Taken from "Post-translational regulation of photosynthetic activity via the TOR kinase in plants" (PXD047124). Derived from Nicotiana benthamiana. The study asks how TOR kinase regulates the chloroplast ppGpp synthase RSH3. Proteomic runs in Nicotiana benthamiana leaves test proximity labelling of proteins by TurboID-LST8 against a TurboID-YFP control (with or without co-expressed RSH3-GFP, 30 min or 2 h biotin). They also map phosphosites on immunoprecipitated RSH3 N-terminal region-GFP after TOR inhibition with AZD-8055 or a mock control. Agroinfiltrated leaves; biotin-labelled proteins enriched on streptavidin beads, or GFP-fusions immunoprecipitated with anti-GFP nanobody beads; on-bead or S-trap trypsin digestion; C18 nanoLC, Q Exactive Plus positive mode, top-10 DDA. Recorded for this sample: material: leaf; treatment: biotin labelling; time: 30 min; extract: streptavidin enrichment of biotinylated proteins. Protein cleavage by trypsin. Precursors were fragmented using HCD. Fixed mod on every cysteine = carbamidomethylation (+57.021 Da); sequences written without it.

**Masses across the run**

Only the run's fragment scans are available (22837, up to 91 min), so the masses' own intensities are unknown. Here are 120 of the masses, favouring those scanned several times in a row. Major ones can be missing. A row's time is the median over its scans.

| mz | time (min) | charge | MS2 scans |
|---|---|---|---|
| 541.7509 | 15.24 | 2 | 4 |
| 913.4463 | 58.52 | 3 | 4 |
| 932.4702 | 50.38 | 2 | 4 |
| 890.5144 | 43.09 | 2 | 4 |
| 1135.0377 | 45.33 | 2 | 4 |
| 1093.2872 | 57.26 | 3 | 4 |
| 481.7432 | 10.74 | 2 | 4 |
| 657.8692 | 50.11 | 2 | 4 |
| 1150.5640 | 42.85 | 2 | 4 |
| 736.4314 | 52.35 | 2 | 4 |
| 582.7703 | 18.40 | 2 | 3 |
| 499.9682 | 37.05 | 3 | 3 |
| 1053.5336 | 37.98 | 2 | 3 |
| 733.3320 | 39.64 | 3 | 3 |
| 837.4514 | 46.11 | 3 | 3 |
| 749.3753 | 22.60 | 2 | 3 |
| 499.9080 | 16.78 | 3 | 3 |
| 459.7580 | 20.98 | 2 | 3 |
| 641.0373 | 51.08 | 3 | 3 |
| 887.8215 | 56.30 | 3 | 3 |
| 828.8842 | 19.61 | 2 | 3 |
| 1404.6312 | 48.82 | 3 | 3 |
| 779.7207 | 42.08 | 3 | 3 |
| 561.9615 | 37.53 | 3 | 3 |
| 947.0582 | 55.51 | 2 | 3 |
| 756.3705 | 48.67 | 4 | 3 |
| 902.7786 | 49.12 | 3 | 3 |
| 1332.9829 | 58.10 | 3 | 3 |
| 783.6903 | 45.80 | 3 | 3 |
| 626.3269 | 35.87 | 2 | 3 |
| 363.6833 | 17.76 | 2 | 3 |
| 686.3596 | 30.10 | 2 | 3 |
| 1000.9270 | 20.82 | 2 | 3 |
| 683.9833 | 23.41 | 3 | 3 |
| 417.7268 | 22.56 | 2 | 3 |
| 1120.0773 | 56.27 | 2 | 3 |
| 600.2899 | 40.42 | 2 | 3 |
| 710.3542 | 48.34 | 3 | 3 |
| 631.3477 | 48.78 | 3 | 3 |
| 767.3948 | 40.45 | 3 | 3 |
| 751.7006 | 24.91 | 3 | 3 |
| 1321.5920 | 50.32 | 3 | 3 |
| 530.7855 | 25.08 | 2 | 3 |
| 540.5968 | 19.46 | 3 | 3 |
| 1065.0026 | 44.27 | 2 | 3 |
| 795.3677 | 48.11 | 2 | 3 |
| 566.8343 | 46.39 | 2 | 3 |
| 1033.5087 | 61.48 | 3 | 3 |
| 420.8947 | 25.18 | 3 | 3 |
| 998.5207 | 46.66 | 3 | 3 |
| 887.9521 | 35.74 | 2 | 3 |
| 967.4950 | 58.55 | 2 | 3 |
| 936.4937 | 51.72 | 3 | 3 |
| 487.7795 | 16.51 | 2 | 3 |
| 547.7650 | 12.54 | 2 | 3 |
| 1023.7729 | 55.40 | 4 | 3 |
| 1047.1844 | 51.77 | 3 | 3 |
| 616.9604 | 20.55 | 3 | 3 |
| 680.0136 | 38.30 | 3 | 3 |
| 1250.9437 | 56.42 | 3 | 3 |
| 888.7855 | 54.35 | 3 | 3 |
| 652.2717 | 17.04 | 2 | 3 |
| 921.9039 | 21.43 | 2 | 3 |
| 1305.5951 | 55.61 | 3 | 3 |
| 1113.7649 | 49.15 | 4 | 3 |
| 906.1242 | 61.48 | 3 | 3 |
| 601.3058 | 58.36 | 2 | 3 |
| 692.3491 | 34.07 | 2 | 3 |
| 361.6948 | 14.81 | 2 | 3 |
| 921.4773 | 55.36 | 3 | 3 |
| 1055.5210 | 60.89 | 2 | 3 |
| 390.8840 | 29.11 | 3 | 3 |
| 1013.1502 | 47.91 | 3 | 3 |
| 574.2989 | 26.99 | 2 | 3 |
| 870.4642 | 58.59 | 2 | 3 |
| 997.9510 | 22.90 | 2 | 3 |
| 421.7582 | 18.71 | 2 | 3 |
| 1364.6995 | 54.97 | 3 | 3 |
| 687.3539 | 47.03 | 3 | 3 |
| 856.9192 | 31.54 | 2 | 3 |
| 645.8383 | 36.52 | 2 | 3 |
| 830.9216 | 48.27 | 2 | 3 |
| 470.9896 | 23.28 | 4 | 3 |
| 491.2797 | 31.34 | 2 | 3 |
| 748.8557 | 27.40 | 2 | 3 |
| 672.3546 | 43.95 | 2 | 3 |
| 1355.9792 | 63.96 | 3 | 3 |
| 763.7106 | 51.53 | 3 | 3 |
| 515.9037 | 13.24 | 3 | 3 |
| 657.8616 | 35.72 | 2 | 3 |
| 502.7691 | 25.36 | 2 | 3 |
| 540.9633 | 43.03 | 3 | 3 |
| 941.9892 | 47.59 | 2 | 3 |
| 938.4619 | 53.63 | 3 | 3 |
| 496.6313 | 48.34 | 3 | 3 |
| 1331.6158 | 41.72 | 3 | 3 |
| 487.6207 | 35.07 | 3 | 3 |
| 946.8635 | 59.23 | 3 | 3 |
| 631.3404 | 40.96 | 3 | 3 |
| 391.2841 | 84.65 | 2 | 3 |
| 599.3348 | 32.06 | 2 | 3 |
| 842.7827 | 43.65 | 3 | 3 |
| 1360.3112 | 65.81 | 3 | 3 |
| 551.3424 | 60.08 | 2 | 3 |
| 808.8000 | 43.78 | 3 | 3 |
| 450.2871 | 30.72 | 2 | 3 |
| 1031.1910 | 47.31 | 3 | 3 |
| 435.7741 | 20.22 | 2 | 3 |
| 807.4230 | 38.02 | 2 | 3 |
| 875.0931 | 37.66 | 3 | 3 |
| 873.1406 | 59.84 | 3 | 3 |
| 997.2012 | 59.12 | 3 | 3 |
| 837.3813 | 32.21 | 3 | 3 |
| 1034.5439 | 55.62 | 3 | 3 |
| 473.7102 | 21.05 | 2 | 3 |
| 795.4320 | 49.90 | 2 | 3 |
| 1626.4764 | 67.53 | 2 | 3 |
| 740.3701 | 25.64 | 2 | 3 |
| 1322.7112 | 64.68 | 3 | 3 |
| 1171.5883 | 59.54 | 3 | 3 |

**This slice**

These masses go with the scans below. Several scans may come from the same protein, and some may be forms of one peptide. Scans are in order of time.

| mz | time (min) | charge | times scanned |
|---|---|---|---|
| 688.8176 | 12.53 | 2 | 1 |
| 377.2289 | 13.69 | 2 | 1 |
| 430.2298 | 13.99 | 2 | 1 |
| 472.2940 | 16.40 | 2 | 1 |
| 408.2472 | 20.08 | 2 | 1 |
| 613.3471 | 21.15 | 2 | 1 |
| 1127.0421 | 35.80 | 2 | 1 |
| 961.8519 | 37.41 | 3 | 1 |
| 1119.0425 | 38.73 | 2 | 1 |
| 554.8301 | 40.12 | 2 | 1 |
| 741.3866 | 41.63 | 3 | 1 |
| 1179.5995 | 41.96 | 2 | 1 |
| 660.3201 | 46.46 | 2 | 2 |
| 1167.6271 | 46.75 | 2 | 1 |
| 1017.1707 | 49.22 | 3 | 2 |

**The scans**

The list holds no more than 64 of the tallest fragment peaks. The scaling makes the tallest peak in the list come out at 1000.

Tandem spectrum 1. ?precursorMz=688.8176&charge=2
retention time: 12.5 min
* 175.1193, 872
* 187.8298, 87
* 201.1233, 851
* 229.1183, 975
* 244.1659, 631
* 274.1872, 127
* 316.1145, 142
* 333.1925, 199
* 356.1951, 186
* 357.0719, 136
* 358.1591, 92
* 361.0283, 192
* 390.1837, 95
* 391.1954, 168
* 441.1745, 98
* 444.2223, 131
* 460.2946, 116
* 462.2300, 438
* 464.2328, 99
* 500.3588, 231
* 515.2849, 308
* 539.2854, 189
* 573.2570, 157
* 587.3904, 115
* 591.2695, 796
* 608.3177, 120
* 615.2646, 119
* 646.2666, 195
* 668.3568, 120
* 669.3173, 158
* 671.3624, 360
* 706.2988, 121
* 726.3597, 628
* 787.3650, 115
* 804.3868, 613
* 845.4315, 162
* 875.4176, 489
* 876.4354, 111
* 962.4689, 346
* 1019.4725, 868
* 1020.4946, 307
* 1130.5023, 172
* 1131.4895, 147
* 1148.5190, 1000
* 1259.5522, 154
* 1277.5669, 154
Leading candidate: VEEGSANVEATDR
Estimated probability: 99%
Close rivals: none in contention
Assigned peaks: 175.1193 -> y1+ | 201.1233 -> a2+ | 229.1183 -> b2+ | 316.1145 -> EEG internal | 358.1591 -> b3+ | 391.1954 -> y3+ | 444.2223 -> y4-H2O+ | 462.2300 -> y4+ | 573.2570 -> b6+ | 591.2695 -> y5+ | 787.3650 -> y7-NH3+ | 804.3868 -> y7+ | 875.4176 -> y8+ | 962.4689 -> y9+ | 1019.4725 -> y10+ | 1130.5023 -> y11-H2O+ | 1131.4895 -> y11-NH3+ | 1148.5190 -> y11+ | 1259.5522 -> y12-H2O+ | 1277.5669 -> y12+

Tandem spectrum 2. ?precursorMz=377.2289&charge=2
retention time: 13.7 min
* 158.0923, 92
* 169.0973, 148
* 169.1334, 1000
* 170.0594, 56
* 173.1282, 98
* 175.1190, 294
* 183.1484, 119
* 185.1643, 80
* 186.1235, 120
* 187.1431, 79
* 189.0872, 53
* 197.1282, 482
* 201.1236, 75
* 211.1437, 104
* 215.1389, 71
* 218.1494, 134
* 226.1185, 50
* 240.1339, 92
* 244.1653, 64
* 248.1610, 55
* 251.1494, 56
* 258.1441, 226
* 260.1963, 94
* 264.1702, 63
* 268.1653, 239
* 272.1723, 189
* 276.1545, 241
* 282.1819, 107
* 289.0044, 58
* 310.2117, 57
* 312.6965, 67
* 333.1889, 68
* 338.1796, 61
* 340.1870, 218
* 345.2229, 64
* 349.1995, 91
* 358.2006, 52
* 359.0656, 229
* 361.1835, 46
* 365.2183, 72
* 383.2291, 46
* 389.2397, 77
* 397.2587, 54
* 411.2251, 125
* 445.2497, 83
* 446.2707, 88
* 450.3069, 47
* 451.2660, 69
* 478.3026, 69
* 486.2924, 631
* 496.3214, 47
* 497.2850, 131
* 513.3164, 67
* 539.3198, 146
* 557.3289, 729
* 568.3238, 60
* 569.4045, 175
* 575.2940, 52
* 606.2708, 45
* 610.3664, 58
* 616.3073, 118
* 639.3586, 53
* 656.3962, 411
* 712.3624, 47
Leading candidate: PVAPLEK
Estimated probability: 95%
Close rivals: none in contention
Assigned peaks: 169.0973 -> AP internal | 169.1334 -> a2+ | 183.1484 -> PL-CO internal | 197.1282 -> b2+ | 211.1437 -> PL internal | 258.1441 -> y2-H2O+ | 268.1653 -> b3+ | 276.1545 -> y2+ | 282.1819 -> APL internal | 340.1870 -> PLE internal | 365.2183 -> b4+ | 389.2397 -> y3+ | 411.2251 -> APLE internal | 450.3069 -> a5+ | 478.3026 -> b5+ | 486.2924 -> y4+ | 539.3198 -> y5-H2O+ | 557.3289 -> y5+ | 656.3962 -> y6+

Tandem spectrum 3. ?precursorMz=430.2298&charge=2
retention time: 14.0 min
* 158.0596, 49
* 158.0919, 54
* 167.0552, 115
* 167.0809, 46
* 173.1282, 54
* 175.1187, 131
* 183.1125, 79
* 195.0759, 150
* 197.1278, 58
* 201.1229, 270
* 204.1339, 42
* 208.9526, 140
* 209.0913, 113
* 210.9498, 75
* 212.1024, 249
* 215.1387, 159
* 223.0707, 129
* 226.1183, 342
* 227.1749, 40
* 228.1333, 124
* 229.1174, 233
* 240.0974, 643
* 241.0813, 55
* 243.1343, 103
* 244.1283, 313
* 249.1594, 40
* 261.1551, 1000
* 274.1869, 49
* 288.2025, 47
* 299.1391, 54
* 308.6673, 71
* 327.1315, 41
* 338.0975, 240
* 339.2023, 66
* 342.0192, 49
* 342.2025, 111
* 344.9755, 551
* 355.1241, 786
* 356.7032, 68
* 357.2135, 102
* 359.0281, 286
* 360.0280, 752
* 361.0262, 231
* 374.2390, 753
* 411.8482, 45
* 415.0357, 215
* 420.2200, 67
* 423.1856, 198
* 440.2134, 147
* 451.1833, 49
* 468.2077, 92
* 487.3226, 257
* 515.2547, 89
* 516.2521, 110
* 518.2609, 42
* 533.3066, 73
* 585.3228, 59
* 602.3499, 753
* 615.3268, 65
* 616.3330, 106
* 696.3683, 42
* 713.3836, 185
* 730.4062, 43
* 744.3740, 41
Leading candidate: EQDLLNK
Estimated probability: 95%
Close rivals: none in contention
Assigned peaks: 201.1229 -> DL-CO internal | 227.1749 -> LL internal | 228.1333 -> LN internal | 229.1174 -> DL internal | 240.0974 -> b2-H2O+ | 241.0813 -> b2-NH3+ | 244.1283 -> y2-NH3+ | 261.1551 -> y2+ | 342.2025 -> DLL internal | 355.1241 -> b3-H2O+ | 356.7032 -> y6-H2O++ | 357.2135 -> y3-NH3+ | 374.2390 -> y3+ | 468.2077 -> b4-H2O+ | 487.3226 -> y4+ | 585.3228 -> y5-NH3+ | 602.3499 -> y5+ | 713.3836 -> y6-NH3+ | 730.4062 -> y6+

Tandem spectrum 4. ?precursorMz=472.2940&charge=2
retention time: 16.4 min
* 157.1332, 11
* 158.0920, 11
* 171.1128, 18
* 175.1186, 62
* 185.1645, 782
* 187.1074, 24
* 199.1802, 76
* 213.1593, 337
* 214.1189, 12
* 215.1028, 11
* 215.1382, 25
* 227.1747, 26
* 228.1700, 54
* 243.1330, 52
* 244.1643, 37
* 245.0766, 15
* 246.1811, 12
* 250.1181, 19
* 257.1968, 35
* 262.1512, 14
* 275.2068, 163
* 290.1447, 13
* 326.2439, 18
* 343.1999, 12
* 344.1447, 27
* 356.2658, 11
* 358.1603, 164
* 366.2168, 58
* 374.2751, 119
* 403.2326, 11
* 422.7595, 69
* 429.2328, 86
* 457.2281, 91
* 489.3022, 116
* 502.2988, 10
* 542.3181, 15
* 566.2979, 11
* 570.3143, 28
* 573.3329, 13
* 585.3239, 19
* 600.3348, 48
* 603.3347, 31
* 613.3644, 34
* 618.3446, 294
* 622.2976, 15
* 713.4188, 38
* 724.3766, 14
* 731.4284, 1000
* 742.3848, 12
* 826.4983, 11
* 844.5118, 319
Leading candidate: VLLEDVKK
Estimated probability: 99%
Close rivals: none in contention
Assigned peaks: 185.1645 -> a2+ | 187.1074 -> DV-CO internal | 199.1802 -> LL-CO internal | 213.1593 -> b2+ | 215.1028 -> DV internal | 215.1382 -> LE-CO internal | 227.1747 -> LL internal | 228.1700 -> VK internal | 243.1330 -> LE internal | 245.0766 -> ED internal | 257.1968 -> y2-H2O+ | 275.2068 -> y2+ | 326.2439 -> b3+ | 344.1447 -> EDV internal | 356.2658 -> y3-H2O+ | 358.1603 -> LED internal | 366.2168 -> y6++ | 374.2751 -> y3+ | 422.7595 -> y7++ | 457.2281 -> LEDV internal | 489.3022 -> y4+ | 542.3181 -> a5+ | 570.3143 -> b5+ | 600.3348 -> y5-H2O+ | 618.3446 -> y5+ | 713.4188 -> y6-H2O+ | 731.4284 -> y6+ | 826.4983 -> y7-H2O+ | 844.5118 -> y7+

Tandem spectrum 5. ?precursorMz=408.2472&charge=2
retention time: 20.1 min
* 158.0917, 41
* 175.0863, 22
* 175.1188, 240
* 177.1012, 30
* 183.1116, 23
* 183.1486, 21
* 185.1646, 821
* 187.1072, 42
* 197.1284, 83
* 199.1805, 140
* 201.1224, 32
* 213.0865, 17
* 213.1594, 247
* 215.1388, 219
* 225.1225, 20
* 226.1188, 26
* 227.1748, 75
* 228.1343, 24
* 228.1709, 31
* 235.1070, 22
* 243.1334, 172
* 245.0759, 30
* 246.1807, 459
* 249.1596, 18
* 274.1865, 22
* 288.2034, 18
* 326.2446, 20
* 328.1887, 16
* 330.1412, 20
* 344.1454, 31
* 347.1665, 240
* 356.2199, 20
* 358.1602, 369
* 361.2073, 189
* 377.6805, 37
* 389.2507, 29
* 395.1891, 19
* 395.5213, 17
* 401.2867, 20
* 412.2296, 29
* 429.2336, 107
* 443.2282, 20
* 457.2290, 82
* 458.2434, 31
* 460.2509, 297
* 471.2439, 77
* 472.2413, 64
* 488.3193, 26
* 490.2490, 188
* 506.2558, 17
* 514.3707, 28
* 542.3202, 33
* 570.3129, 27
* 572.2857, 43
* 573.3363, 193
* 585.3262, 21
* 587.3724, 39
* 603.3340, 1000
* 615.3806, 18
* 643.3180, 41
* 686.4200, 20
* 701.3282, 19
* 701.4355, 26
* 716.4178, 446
Against scan 4, the neutral mass is about 128.09 Da lighter. Shared peaks include scan 4's b2+, b3+ and b5+. Shifted by that mass: scan 4's y3+ to 246.1807 (y2+ here), y4+ to 361.2073 (y3+ here), y5+ to 490.2490 (y4+ here), y6+ to 603.3340 (y5+ here), y7+ to 716.4178 (y6+ here).
Leading candidate: VLLEDVK
Estimated probability: 98%
Close rivals: none in contention
Assigned peaks: 185.1646 -> a2+ | 199.1805 -> LL-CO internal | 213.1594 -> b2+ | 215.1388 -> LE-CO internal | 225.1225 -> LE-H2O internal | 227.1748 -> LL internal | 228.1709 -> y2-H2O+ | 243.1334 -> LE internal | 245.0759 -> ED internal | 246.1807 -> y2+ | 326.2446 -> b3+ | 344.1454 -> EDV internal | 356.2199 -> LLE internal | 358.1602 -> LED internal | 361.2073 -> y3+ | 457.2290 -> LEDV internal | 471.2439 -> LLED internal | 472.2413 -> y4-H2O+ | 490.2490 -> y4+ | 542.3202 -> a5+ | 570.3129 -> b5+ | 585.3262 -> y5-H2O+ | 603.3340 -> y5+ | 716.4178 -> y6+

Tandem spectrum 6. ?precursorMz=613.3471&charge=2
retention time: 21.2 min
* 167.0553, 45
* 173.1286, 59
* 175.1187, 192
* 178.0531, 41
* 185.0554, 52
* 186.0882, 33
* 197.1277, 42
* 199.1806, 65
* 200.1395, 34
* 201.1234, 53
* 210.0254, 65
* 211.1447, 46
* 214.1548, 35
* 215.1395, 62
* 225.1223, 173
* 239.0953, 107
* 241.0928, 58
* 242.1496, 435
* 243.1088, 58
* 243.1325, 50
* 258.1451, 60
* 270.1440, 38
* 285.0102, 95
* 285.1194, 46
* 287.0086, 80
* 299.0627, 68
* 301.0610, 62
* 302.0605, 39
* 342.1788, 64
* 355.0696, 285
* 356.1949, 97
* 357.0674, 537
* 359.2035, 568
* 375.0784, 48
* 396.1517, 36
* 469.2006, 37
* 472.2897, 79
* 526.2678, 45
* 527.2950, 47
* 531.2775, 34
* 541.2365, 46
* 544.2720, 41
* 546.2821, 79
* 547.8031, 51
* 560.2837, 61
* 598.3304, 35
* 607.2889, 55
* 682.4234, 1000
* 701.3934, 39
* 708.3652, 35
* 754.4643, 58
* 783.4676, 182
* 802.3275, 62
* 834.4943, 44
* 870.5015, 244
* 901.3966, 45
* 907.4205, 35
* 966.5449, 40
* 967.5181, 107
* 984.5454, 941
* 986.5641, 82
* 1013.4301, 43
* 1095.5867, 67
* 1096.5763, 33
Leading candidate: LQNSTPLIPSR
Estimated probability: 99%
Close rivals: none in contention
Assigned peaks: 175.1187 -> y1+ | 211.1447 -> PL internal | 214.1548 -> a2+ | 225.1223 -> b2-NH3+ | 242.1496 -> b2+ | 243.1088 -> QN internal | 342.1788 -> y3-NH3+ | 356.1949 -> b3+ | 359.2035 -> y3+ | 472.2897 -> y4+ | 544.2720 -> b5+ | 547.8031 -> y10-H2O++ | 682.4234 -> y6+ | 783.4676 -> y7+ | 870.5015 -> y8+ | 967.5181 -> y9-NH3+ | 984.5454 -> y9+ | 1095.5867 -> y10-NH3+

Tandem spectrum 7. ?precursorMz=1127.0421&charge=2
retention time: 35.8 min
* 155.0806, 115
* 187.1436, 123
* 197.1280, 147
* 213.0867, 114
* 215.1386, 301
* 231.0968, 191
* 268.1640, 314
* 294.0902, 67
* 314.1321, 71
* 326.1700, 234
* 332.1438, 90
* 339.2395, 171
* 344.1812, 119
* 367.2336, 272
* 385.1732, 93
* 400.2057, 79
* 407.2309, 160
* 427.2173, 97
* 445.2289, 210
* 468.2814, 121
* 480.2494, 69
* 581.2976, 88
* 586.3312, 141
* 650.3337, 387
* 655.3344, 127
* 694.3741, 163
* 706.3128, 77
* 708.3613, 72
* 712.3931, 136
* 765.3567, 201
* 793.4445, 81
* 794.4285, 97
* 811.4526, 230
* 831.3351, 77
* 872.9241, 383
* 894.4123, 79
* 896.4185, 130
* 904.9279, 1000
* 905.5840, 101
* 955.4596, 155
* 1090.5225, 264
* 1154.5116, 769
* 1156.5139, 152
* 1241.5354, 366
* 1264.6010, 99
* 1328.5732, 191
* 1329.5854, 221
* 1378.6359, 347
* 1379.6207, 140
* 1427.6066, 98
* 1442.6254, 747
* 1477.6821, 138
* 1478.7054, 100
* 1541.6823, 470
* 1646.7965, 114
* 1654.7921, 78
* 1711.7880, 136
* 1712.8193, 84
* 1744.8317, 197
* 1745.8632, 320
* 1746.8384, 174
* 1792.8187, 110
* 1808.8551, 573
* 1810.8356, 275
Leading candidate: LTETPGLVNSSPYEDGWM[+15.9949]IK
Estimated probability: 99%
Close rivals: none in contention
Assigned peaks: 155.0806 -> PG internal | 187.1436 -> a2+ | 197.1280 -> b2-H2O+ | 213.0867 -> TE-H2O internal | 215.1386 -> b2+ | 231.0968 -> TE internal | 268.1640 -> PGL internal | 314.1321 -> TET-H2O internal | 326.1700 -> b3-H2O+ | 332.1438 -> TET internal | 344.1812 -> b3+ | 367.2336 -> PGLV internal | 385.1732 -> ETPG internal | 407.2309 -> y3+ | 427.2173 -> b4-H2O+ | 445.2289 -> b4+ | 581.2976 -> b6-H2O+ | 586.3312 -> y5-CH4SO+ | 650.3337 -> y5+ | 694.3741 -> b7-H2O+ | 712.3931 -> b7+ | 765.3567 -> y6+ | 793.4445 -> b8-H2O+ | 811.4526 -> b8+ | 872.9241 -> y16-CH4SO++ | 894.4123 -> y7+ | 896.4185 -> y16-NH3++ | 904.9279 -> y16++ | 955.4596 -> y17++ | 1090.5225 -> y9-CH4SO+ | 1154.5116 -> y9+ | 1241.5354 -> y10+ | 1328.5732 -> y11+ | 1329.5854 -> y11+ isotope | 1442.6254 -> y12+ | 1541.6823 -> y13+ | 1654.7921 -> y14+ | 1711.7880 -> y15+ | 1808.8551 -> y16+

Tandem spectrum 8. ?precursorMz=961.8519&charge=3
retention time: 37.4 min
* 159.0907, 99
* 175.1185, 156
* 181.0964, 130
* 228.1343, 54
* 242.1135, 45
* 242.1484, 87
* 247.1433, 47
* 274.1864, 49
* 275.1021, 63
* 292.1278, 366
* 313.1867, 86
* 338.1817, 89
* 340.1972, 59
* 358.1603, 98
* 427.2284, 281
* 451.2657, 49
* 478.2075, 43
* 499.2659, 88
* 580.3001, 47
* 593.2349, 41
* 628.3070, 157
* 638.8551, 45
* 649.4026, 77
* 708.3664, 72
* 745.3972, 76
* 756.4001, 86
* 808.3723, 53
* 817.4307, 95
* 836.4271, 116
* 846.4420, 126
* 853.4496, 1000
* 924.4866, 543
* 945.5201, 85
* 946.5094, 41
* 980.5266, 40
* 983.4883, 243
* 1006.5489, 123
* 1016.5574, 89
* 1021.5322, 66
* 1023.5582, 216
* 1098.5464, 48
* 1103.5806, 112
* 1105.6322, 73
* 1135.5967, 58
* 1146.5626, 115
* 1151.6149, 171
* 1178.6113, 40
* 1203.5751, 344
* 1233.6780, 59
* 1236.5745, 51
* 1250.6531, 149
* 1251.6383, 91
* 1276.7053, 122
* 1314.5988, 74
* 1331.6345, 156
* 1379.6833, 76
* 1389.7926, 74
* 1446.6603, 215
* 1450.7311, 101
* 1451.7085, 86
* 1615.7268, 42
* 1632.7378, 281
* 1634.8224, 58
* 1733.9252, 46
Leading candidate: AAVAWEPNKPLVIEDVQVAPPQAGEVR
Estimated probability: 99%
Close rivals: none in contention
Assigned peaks: 159.0907 -> W immonium | 175.1185 -> y1+ | 228.1343 -> VQ internal | 242.1484 -> b3+ | 274.1864 -> y2+ | 313.1867 -> b4+ | 340.1972 -> PNK internal | 358.1603 -> IED internal | 427.2284 -> y8++ | 499.2659 -> b5+ | 628.3070 -> b6+ | 638.8551 -> b12++ | 649.4026 -> PNKPLV internal | 756.4001 -> y7+ | 817.4307 -> b15++ | 836.4271 -> y8-NH3+ | 853.4496 -> y8+ | 924.4866 -> y9+ | 980.5266 -> b18++ | 1023.5582 -> y10+ | 1151.6149 -> y11+ | 1276.7053 -> b12+ | 1389.7926 -> b13+
Another precursor seems to contribute: GTTVLAEFSAVTGNTGAVAR (2+), giving 745.3972 -> y8+ | 846.4420 -> y9+ | 1103.5806 -> y12+ | 1250.6531 -> y13+ | 1379.6833 -> y14+ | 1450.7311 -> y15+

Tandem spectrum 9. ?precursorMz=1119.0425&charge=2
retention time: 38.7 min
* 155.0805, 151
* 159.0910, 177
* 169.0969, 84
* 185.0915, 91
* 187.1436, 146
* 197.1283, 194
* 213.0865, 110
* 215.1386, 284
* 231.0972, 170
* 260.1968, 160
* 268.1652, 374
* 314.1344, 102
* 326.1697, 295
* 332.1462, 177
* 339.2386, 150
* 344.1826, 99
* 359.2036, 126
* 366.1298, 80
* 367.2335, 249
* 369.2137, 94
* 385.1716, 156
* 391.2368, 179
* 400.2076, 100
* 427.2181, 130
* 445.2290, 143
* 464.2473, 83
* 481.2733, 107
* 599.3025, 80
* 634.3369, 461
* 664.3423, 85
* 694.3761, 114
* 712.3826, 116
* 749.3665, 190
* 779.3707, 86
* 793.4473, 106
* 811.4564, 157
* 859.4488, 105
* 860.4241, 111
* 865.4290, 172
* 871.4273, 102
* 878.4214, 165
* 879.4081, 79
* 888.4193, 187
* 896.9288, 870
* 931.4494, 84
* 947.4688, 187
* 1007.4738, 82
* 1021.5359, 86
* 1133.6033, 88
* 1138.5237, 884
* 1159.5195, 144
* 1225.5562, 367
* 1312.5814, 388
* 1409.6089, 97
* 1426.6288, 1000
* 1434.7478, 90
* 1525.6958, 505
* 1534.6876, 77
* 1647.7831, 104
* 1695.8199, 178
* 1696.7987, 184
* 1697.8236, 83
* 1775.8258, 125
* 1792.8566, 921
Against scan 7, the neutral mass is about 16.00 Da lighter. Shared peaks include scan 7's b2+, b3+, b4+, b7+ and b8+. Shifted by that mass: scan 7's y3+ to 391.2368, y5+ to 634.3369, y6+ to 749.3665, y9+ to 1138.5237, y10+ to 1225.5562.
Leading candidate: LTETPGLVNSSPYEDGWMIK
Estimated probability: 99%
Close rivals: none in contention
Assigned peaks: 155.0805 -> PG internal | 159.0910 -> W immonium | 185.0915 -> SP internal | 187.1436 -> a2+ | 197.1283 -> b2-H2O+ | 213.0865 -> TE-H2O internal | 215.1386 -> b2+ | 231.0972 -> TE internal | 260.1968 -> y2+ | 268.1652 -> PGL internal | 314.1344 -> TET-H2O internal | 326.1697 -> b3-H2O+ | 332.1462 -> TET internal | 344.1826 -> b3+ | 367.2335 -> PGLV internal | 369.2137 -> TPGL internal | 385.1716 -> ETPG internal | 391.2368 -> y3+ | 427.2181 -> b4-H2O+ | 445.2290 -> b4+ | 481.2733 -> PGLVN internal | 599.3025 -> b6+ | 634.3369 -> y5+ | 694.3761 -> b7-H2O+ | 712.3826 -> b7+ | 749.3665 -> y6+ | 793.4473 -> b8-H2O+ | 811.4564 -> b8+ | 888.4193 -> y16-NH3++ | 896.9288 -> y16++ | 1138.5237 -> y9+ | 1225.5562 -> y10+ | 1312.5814 -> y11+ | 1409.6089 -> y12-NH3+ | 1426.6288 -> y12+ | 1525.6958 -> y13+ | 1775.8258 -> y16-NH3+ | 1792.8566 -> y16+

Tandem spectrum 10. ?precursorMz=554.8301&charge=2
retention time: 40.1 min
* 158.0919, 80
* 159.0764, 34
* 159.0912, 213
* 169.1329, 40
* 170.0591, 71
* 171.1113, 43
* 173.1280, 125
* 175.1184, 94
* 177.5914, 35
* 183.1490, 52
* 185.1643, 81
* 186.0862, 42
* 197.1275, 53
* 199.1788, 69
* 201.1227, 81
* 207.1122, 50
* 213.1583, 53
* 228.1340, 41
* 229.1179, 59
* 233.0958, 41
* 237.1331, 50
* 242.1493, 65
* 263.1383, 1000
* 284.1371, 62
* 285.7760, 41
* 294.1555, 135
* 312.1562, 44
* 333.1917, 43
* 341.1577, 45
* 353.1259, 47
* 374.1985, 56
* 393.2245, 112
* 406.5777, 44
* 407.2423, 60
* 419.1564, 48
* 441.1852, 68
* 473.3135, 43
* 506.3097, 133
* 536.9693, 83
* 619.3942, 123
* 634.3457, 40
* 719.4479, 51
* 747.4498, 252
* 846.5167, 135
Leading candidate: VGHVLLQVPF
Estimated probability: 99%
Close rivals: none in contention
Assigned peaks: 169.1329 -> VP-CO internal | 185.1643 -> VL-CO internal | 197.1275 -> VP internal | 213.1583 -> VL internal | 228.1340 -> QV internal | 237.1331 -> HV internal | 242.1493 -> LQ internal | 263.1383 -> y2+ | 294.1555 -> b3+ | 393.2245 -> b4+ | 407.2423 -> GHVL internal | 506.3097 -> b5+ | 619.3942 -> b6+ | 747.4498 -> b7+ | 846.5167 -> b8+

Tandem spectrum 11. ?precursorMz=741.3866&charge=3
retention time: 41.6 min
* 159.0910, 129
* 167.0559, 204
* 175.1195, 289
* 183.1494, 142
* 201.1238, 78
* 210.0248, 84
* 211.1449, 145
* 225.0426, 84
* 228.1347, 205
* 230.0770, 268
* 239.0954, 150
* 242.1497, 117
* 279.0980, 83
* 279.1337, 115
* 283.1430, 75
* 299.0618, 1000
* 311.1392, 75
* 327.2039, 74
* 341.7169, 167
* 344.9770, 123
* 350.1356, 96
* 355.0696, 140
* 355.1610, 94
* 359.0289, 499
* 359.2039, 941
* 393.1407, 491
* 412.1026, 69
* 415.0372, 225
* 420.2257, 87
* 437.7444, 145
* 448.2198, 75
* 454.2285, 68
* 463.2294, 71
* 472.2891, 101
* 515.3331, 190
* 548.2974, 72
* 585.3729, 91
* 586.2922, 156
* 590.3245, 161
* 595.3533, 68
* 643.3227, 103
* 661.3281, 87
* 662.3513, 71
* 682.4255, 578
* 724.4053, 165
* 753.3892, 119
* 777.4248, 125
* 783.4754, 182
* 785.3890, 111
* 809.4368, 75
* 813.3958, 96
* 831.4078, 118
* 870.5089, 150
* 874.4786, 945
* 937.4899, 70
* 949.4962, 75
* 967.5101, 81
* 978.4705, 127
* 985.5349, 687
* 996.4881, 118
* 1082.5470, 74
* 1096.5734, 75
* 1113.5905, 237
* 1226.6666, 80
Against scan 6, this peptide measures about 996.46 Da heavier. Shared peaks include that scan's y1+, y3+, y4+, y6+, y7+ and y8+.
Leading candidate: FGSGVAAASTFLQN[+0.9840]STPLIPSR
Estimated probability: 98%
Close rivals: none in contention
Assigned peaks: 175.1195 -> y1+ | 228.1347 -> y4-NH3++ | 242.1497 -> VAA internal | 341.7169 -> y6++ | 359.2039 -> y3+ | 420.2257 -> a5+ | 448.2198 -> b5+ | 472.2891 -> y4+ | 548.2974 -> y10-H2O++ | 585.3729 -> y5+ | 643.3227 -> b8-H2O+ | 661.3281 -> b8+ | 682.4255 -> y6+ | 783.4754 -> y7+ | 831.4078 -> b10-H2O+ | 870.5089 -> y8+ | 978.4705 -> b11-H2O+ | 985.5349 -> y9+ | 996.4881 -> b11+ | 1096.5734 -> y10-NH3+ | 1113.5905 -> y10+ | 1226.6666 -> y11+

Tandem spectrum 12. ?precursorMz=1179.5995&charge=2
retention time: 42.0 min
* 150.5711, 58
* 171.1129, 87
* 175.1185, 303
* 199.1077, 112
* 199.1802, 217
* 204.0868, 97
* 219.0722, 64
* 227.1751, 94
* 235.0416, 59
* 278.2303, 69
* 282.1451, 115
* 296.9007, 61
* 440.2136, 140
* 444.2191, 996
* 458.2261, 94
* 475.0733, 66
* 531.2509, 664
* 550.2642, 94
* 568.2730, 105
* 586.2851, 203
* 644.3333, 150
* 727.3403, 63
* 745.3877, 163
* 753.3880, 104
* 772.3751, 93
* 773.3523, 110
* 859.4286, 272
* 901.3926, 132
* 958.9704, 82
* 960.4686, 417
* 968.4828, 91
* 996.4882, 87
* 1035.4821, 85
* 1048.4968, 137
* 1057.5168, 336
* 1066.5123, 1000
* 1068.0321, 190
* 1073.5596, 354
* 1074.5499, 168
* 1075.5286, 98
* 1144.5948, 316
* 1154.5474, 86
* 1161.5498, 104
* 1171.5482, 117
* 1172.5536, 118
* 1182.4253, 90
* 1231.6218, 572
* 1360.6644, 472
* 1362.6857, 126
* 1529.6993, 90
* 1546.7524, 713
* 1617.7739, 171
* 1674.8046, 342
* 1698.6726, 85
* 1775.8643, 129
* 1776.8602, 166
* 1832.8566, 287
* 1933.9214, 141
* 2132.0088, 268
Leading candidate: LIPTTGTGAWESALTNTLSPGDR
Estimated probability: 99%
Close rivals: none in contention
Assigned peaks: 171.1129 -> PT-CO internal | 175.1185 -> y1+ | 199.1077 -> PT internal | 199.1802 -> a2+ | 227.1751 -> b2+ | 444.2191 -> y4+ | 458.2261 -> PTTGT internal | 531.2509 -> y5+ | 644.3333 -> y6+ | 745.3877 -> y7+ | 859.4286 -> y8+ | 960.4686 -> y9+ | 1057.5168 -> y21-H2O++ | 1066.5123 -> y21++ | 1073.5596 -> y10+ | 1144.5948 -> y11+ | 1231.6218 -> y12+ | 1360.6644 -> y13+ | 1529.6993 -> y14-NH3+ | 1546.7524 -> y14+ | 1617.7739 -> y15+ | 1674.8046 -> y16+ | 1775.8643 -> y17+ | 1776.8602 -> y17+ isotope | 1832.8566 -> y18+ | 1933.9214 -> y19+ | 2132.0088 -> y21+

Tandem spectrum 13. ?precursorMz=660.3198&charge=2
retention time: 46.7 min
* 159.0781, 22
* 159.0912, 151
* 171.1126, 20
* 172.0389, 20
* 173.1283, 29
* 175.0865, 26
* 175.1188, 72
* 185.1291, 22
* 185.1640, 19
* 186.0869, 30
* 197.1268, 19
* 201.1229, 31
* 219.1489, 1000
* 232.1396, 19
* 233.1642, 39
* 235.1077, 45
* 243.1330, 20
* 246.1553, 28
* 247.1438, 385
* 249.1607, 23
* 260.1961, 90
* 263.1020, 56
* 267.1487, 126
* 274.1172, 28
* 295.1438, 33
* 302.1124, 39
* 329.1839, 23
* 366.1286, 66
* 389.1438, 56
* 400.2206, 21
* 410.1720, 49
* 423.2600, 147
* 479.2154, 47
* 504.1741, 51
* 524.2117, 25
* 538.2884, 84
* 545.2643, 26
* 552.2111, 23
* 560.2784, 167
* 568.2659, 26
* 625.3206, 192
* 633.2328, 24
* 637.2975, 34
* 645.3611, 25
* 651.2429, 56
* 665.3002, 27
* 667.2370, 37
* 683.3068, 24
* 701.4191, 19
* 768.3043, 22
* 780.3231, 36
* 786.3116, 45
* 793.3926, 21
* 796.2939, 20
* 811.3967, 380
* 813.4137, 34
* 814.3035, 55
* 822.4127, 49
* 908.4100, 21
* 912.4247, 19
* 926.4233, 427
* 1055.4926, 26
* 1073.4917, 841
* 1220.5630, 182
Leading candidate: VFFDWSDYLK
Estimated probability: 99%
Close rivals: none in contention
Assigned peaks: 159.0912 -> W immonium | 219.1489 -> a2+ | 235.1077 -> FD-CO internal | 247.1438 -> b2+ | 260.1961 -> y2+ | 263.1020 -> FD internal | 267.1487 -> FF-CO internal | 274.1172 -> WS internal | 295.1438 -> FF internal | 302.1124 -> DW internal | 366.1286 -> SDY internal | 389.1438 -> DWS internal | 410.1720 -> FFD internal | 423.2600 -> y3+ | 479.2154 -> SDYL internal | 504.1741 -> DWSD internal | 538.2884 -> y4+ | 552.2111 -> WSDY internal | 625.3206 -> y5+ | 793.3926 -> y6-H2O+ | 811.3967 -> y6+ | 908.4100 -> y7-H2O+ | 926.4233 -> y7+ | 1073.4917 -> y8+ | 1220.5630 -> y9+

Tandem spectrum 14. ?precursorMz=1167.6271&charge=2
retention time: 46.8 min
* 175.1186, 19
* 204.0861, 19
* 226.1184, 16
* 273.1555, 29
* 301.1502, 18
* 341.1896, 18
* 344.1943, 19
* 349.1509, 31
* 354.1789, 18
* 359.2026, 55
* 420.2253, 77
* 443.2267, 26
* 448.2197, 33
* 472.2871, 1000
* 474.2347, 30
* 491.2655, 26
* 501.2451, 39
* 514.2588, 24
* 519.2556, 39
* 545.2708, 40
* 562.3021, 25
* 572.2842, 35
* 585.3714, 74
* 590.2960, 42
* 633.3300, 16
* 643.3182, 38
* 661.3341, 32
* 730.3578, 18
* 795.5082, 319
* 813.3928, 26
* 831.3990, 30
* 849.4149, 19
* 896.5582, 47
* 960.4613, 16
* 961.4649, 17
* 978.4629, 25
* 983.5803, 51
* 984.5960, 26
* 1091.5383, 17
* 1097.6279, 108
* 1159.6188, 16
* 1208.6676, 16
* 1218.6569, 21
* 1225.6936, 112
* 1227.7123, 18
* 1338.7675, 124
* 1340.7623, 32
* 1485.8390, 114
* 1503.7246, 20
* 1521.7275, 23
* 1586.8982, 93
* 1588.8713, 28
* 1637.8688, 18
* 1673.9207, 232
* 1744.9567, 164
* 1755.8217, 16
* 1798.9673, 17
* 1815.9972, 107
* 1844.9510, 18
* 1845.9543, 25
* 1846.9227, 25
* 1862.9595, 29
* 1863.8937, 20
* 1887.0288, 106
Compared with scan 11, the neutral mass is about 112.10 Da heavier. Shared peaks include that scan's b5+ and b8+. Moved by the same mass: that scan's y9+ to 1097.6279 (y10+ here), y10+ to 1225.6936 (y11+ here), y11+ to 1338.7675 (y12+ here).
Leading candidate: FGSGVAAASTFLQNSTPLIPSRI
Estimated probability: 99%
Close rivals: none in contention
Assigned peaks: 301.1502 -> GSGV internal | 349.1509 -> b4+ | 420.2253 -> a5+ | 443.2267 -> LQNS internal | 448.2197 -> b5+ | 472.2871 -> y4+ | 501.2451 -> b6-H2O+ | 519.2556 -> b6+ | 562.3021 -> a7+ | 572.2842 -> b7-H2O+ | 585.3714 -> y5+ | 590.2960 -> b7+ | 643.3182 -> b8-H2O+ | 661.3341 -> b8+ | 730.3578 -> b9-H2O+ | 795.5082 -> y7+ | 831.3990 -> b10-H2O+ | 849.4149 -> b10+ | 896.5582 -> y8+ | 978.4629 -> b11-H2O+ | 983.5803 -> y9+ | 1091.5383 -> b12-H2O+ | 1097.6279 -> y10+ | 1208.6676 -> y11-NH3+ | 1225.6936 -> y11+ | 1338.7675 -> y12+ | 1485.8390 -> y13+ | 1521.7275 -> b16-H2O+ | 1586.8982 -> y14+ | 1673.9207 -> y15+ | 1744.9567 -> y16+ | 1798.9673 -> y17-NH3+ | 1815.9972 -> y17+ | 1844.9510 -> b19-H2O+ | 1845.9543 -> b19-NH3+ | 1862.9595 -> b19+ | 1887.0288 -> y18+

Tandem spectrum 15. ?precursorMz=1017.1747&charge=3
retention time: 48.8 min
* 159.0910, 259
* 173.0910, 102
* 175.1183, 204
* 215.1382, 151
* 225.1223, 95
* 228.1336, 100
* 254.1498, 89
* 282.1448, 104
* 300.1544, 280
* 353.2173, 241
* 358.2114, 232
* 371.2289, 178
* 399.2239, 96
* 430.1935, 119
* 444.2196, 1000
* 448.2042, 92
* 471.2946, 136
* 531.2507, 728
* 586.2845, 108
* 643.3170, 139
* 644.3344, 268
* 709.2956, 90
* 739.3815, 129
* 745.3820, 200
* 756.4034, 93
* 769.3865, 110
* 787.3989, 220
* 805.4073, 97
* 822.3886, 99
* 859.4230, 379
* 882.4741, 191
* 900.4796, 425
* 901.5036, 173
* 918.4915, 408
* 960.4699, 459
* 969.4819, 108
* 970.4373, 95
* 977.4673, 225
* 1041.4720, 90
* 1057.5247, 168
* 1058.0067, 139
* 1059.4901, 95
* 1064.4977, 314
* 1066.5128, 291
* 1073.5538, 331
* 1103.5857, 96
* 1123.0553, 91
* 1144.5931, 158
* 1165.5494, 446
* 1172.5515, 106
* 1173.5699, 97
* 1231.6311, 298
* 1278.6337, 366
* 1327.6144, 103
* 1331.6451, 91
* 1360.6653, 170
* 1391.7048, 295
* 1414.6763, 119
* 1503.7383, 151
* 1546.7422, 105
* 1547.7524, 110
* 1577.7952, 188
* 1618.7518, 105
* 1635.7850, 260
Relative to scan 12, this peptide measures about 691.32 Da heavier. Recurring here: that scan's y8+, y9+, y10+, y11+, y12+, y13+, y14+ and y21++. Moved by the same mass: that scan's b2+ to 918.4915 (b9+ here).
Leading candidate: TTSGTPFLIPTTGTGAWESALTNTLSPGDR
Estimated probability: 99%
Close rivals: none in contention
Assigned peaks: 159.0910 -> W immonium | 175.1183 -> y1+ | 215.1382 -> LT internal | 282.1448 -> PTT-H2O internal | 300.1544 -> PTT internal | 358.2114 -> PFL internal | 399.2239 -> TLSP internal | 430.1935 -> b5-H2O+ | 444.2196 -> y4+ | 448.2042 -> b5+ | 471.2946 -> PFLI internal | 531.2507 -> y5+ | 644.3344 -> y6+ | 745.3820 -> y7+ | 787.3989 -> b8-H2O+ | 805.4073 -> b8+ | 859.4230 -> y8+ | 900.4796 -> b9-H2O+ | 918.4915 -> b9+ | 960.4699 -> y9+ | 1058.0067 -> y21-NH3++ | 1066.5128 -> y21++ | 1073.5538 -> y10+ | 1123.0553 -> y22++ | 1144.5931 -> y11+ | 1231.6311 -> y12+ | 1360.6653 -> y13+ | 1546.7422 -> y14+ | 1547.7524 -> y14+ isotope

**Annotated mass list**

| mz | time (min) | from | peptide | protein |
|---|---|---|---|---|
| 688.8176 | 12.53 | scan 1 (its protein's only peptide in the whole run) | VEEGSANVEATDR | Phosphoprotein ECPP44-like (A0A1U7XVW3) (rests on one peptide) |
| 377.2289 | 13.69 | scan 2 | PVAPLEK | S-(hydroxymethyl)glutathione dehydrogenase (A0A1U7Y0I8) |
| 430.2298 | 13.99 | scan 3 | EQDLLNK | glutathione transferase (A0A1U7WL63) |
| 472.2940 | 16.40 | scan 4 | VLLEDVKK | alanine--glyoxylate transaminase (A0A1U7WMP7) |
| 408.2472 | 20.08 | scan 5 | VLLEDVK | alanine--glyoxylate transaminase (A0A1U7WMP7) |
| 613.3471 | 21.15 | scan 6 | LQNSTPLIPSR | alanine--glyoxylate transaminase (A0A1U7WMP7) |
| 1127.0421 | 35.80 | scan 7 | LTETPGLVNSSPYEDGWM[+15.9949]IK | Glycine cleavage system H protein (A0A1U7YX88) |
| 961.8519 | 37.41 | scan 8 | AAVAWEPNKPLVIEDVQVAPPQAGEVR | S-(hydroxymethyl)glutathione dehydrogenase (A0A1U7Y0I8) |
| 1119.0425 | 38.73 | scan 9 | LTETPGLVNSSPYEDGWMIK | Glycine cleavage system H protein (A0A1U7YX88) |
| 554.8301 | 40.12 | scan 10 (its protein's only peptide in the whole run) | VGHVLLQVPF | Outer envelope protein 64, chloroplastic (A0A1U7X2S2) (rests on one peptide) |
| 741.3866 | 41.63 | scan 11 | FGSGVAAASTFLQN[+0.9840]STPLIPSR | alanine--glyoxylate transaminase (A0A1U7WMP7) |
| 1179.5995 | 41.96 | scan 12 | LIPTTGTGAWESALTNTLSPGDR | alanine--glyoxylate transaminase (A0A1U7WMP7) |
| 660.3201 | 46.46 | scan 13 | VFFDWSDYLK | alanine--glyoxylate transaminase (A0A1U7WMP7) |
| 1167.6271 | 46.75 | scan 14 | FGSGVAAASTFLQNSTPLIPSRI | alanine--glyoxylate transaminase (A0A1U7WMP7) |
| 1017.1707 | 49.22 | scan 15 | TTSGTPFLIPTTGTGAWESALTNTLSPGDR | alanine--glyoxylate transaminase (A0A1U7WMP7) |

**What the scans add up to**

- Scans 2 and 8: 2 peptides of S-(hydroxymethyl)glutathione dehydrogenase (LOC104239734, A0A1U7Y0I8, Nicotiana sylvestris). These scans cover residues 12-38 and 165-171 of its 379 residues.
- Scans 4, 5, 6, 11, 12, 13, 14 and 15: 8 peptides of alanine--glyoxylate transaminase (LOC104225772, A0A1U7WMP7, Nicotiana sylvestris). These scans cover residues 46-53, 57-86, 230-239 and 379-401 of its 401 residues.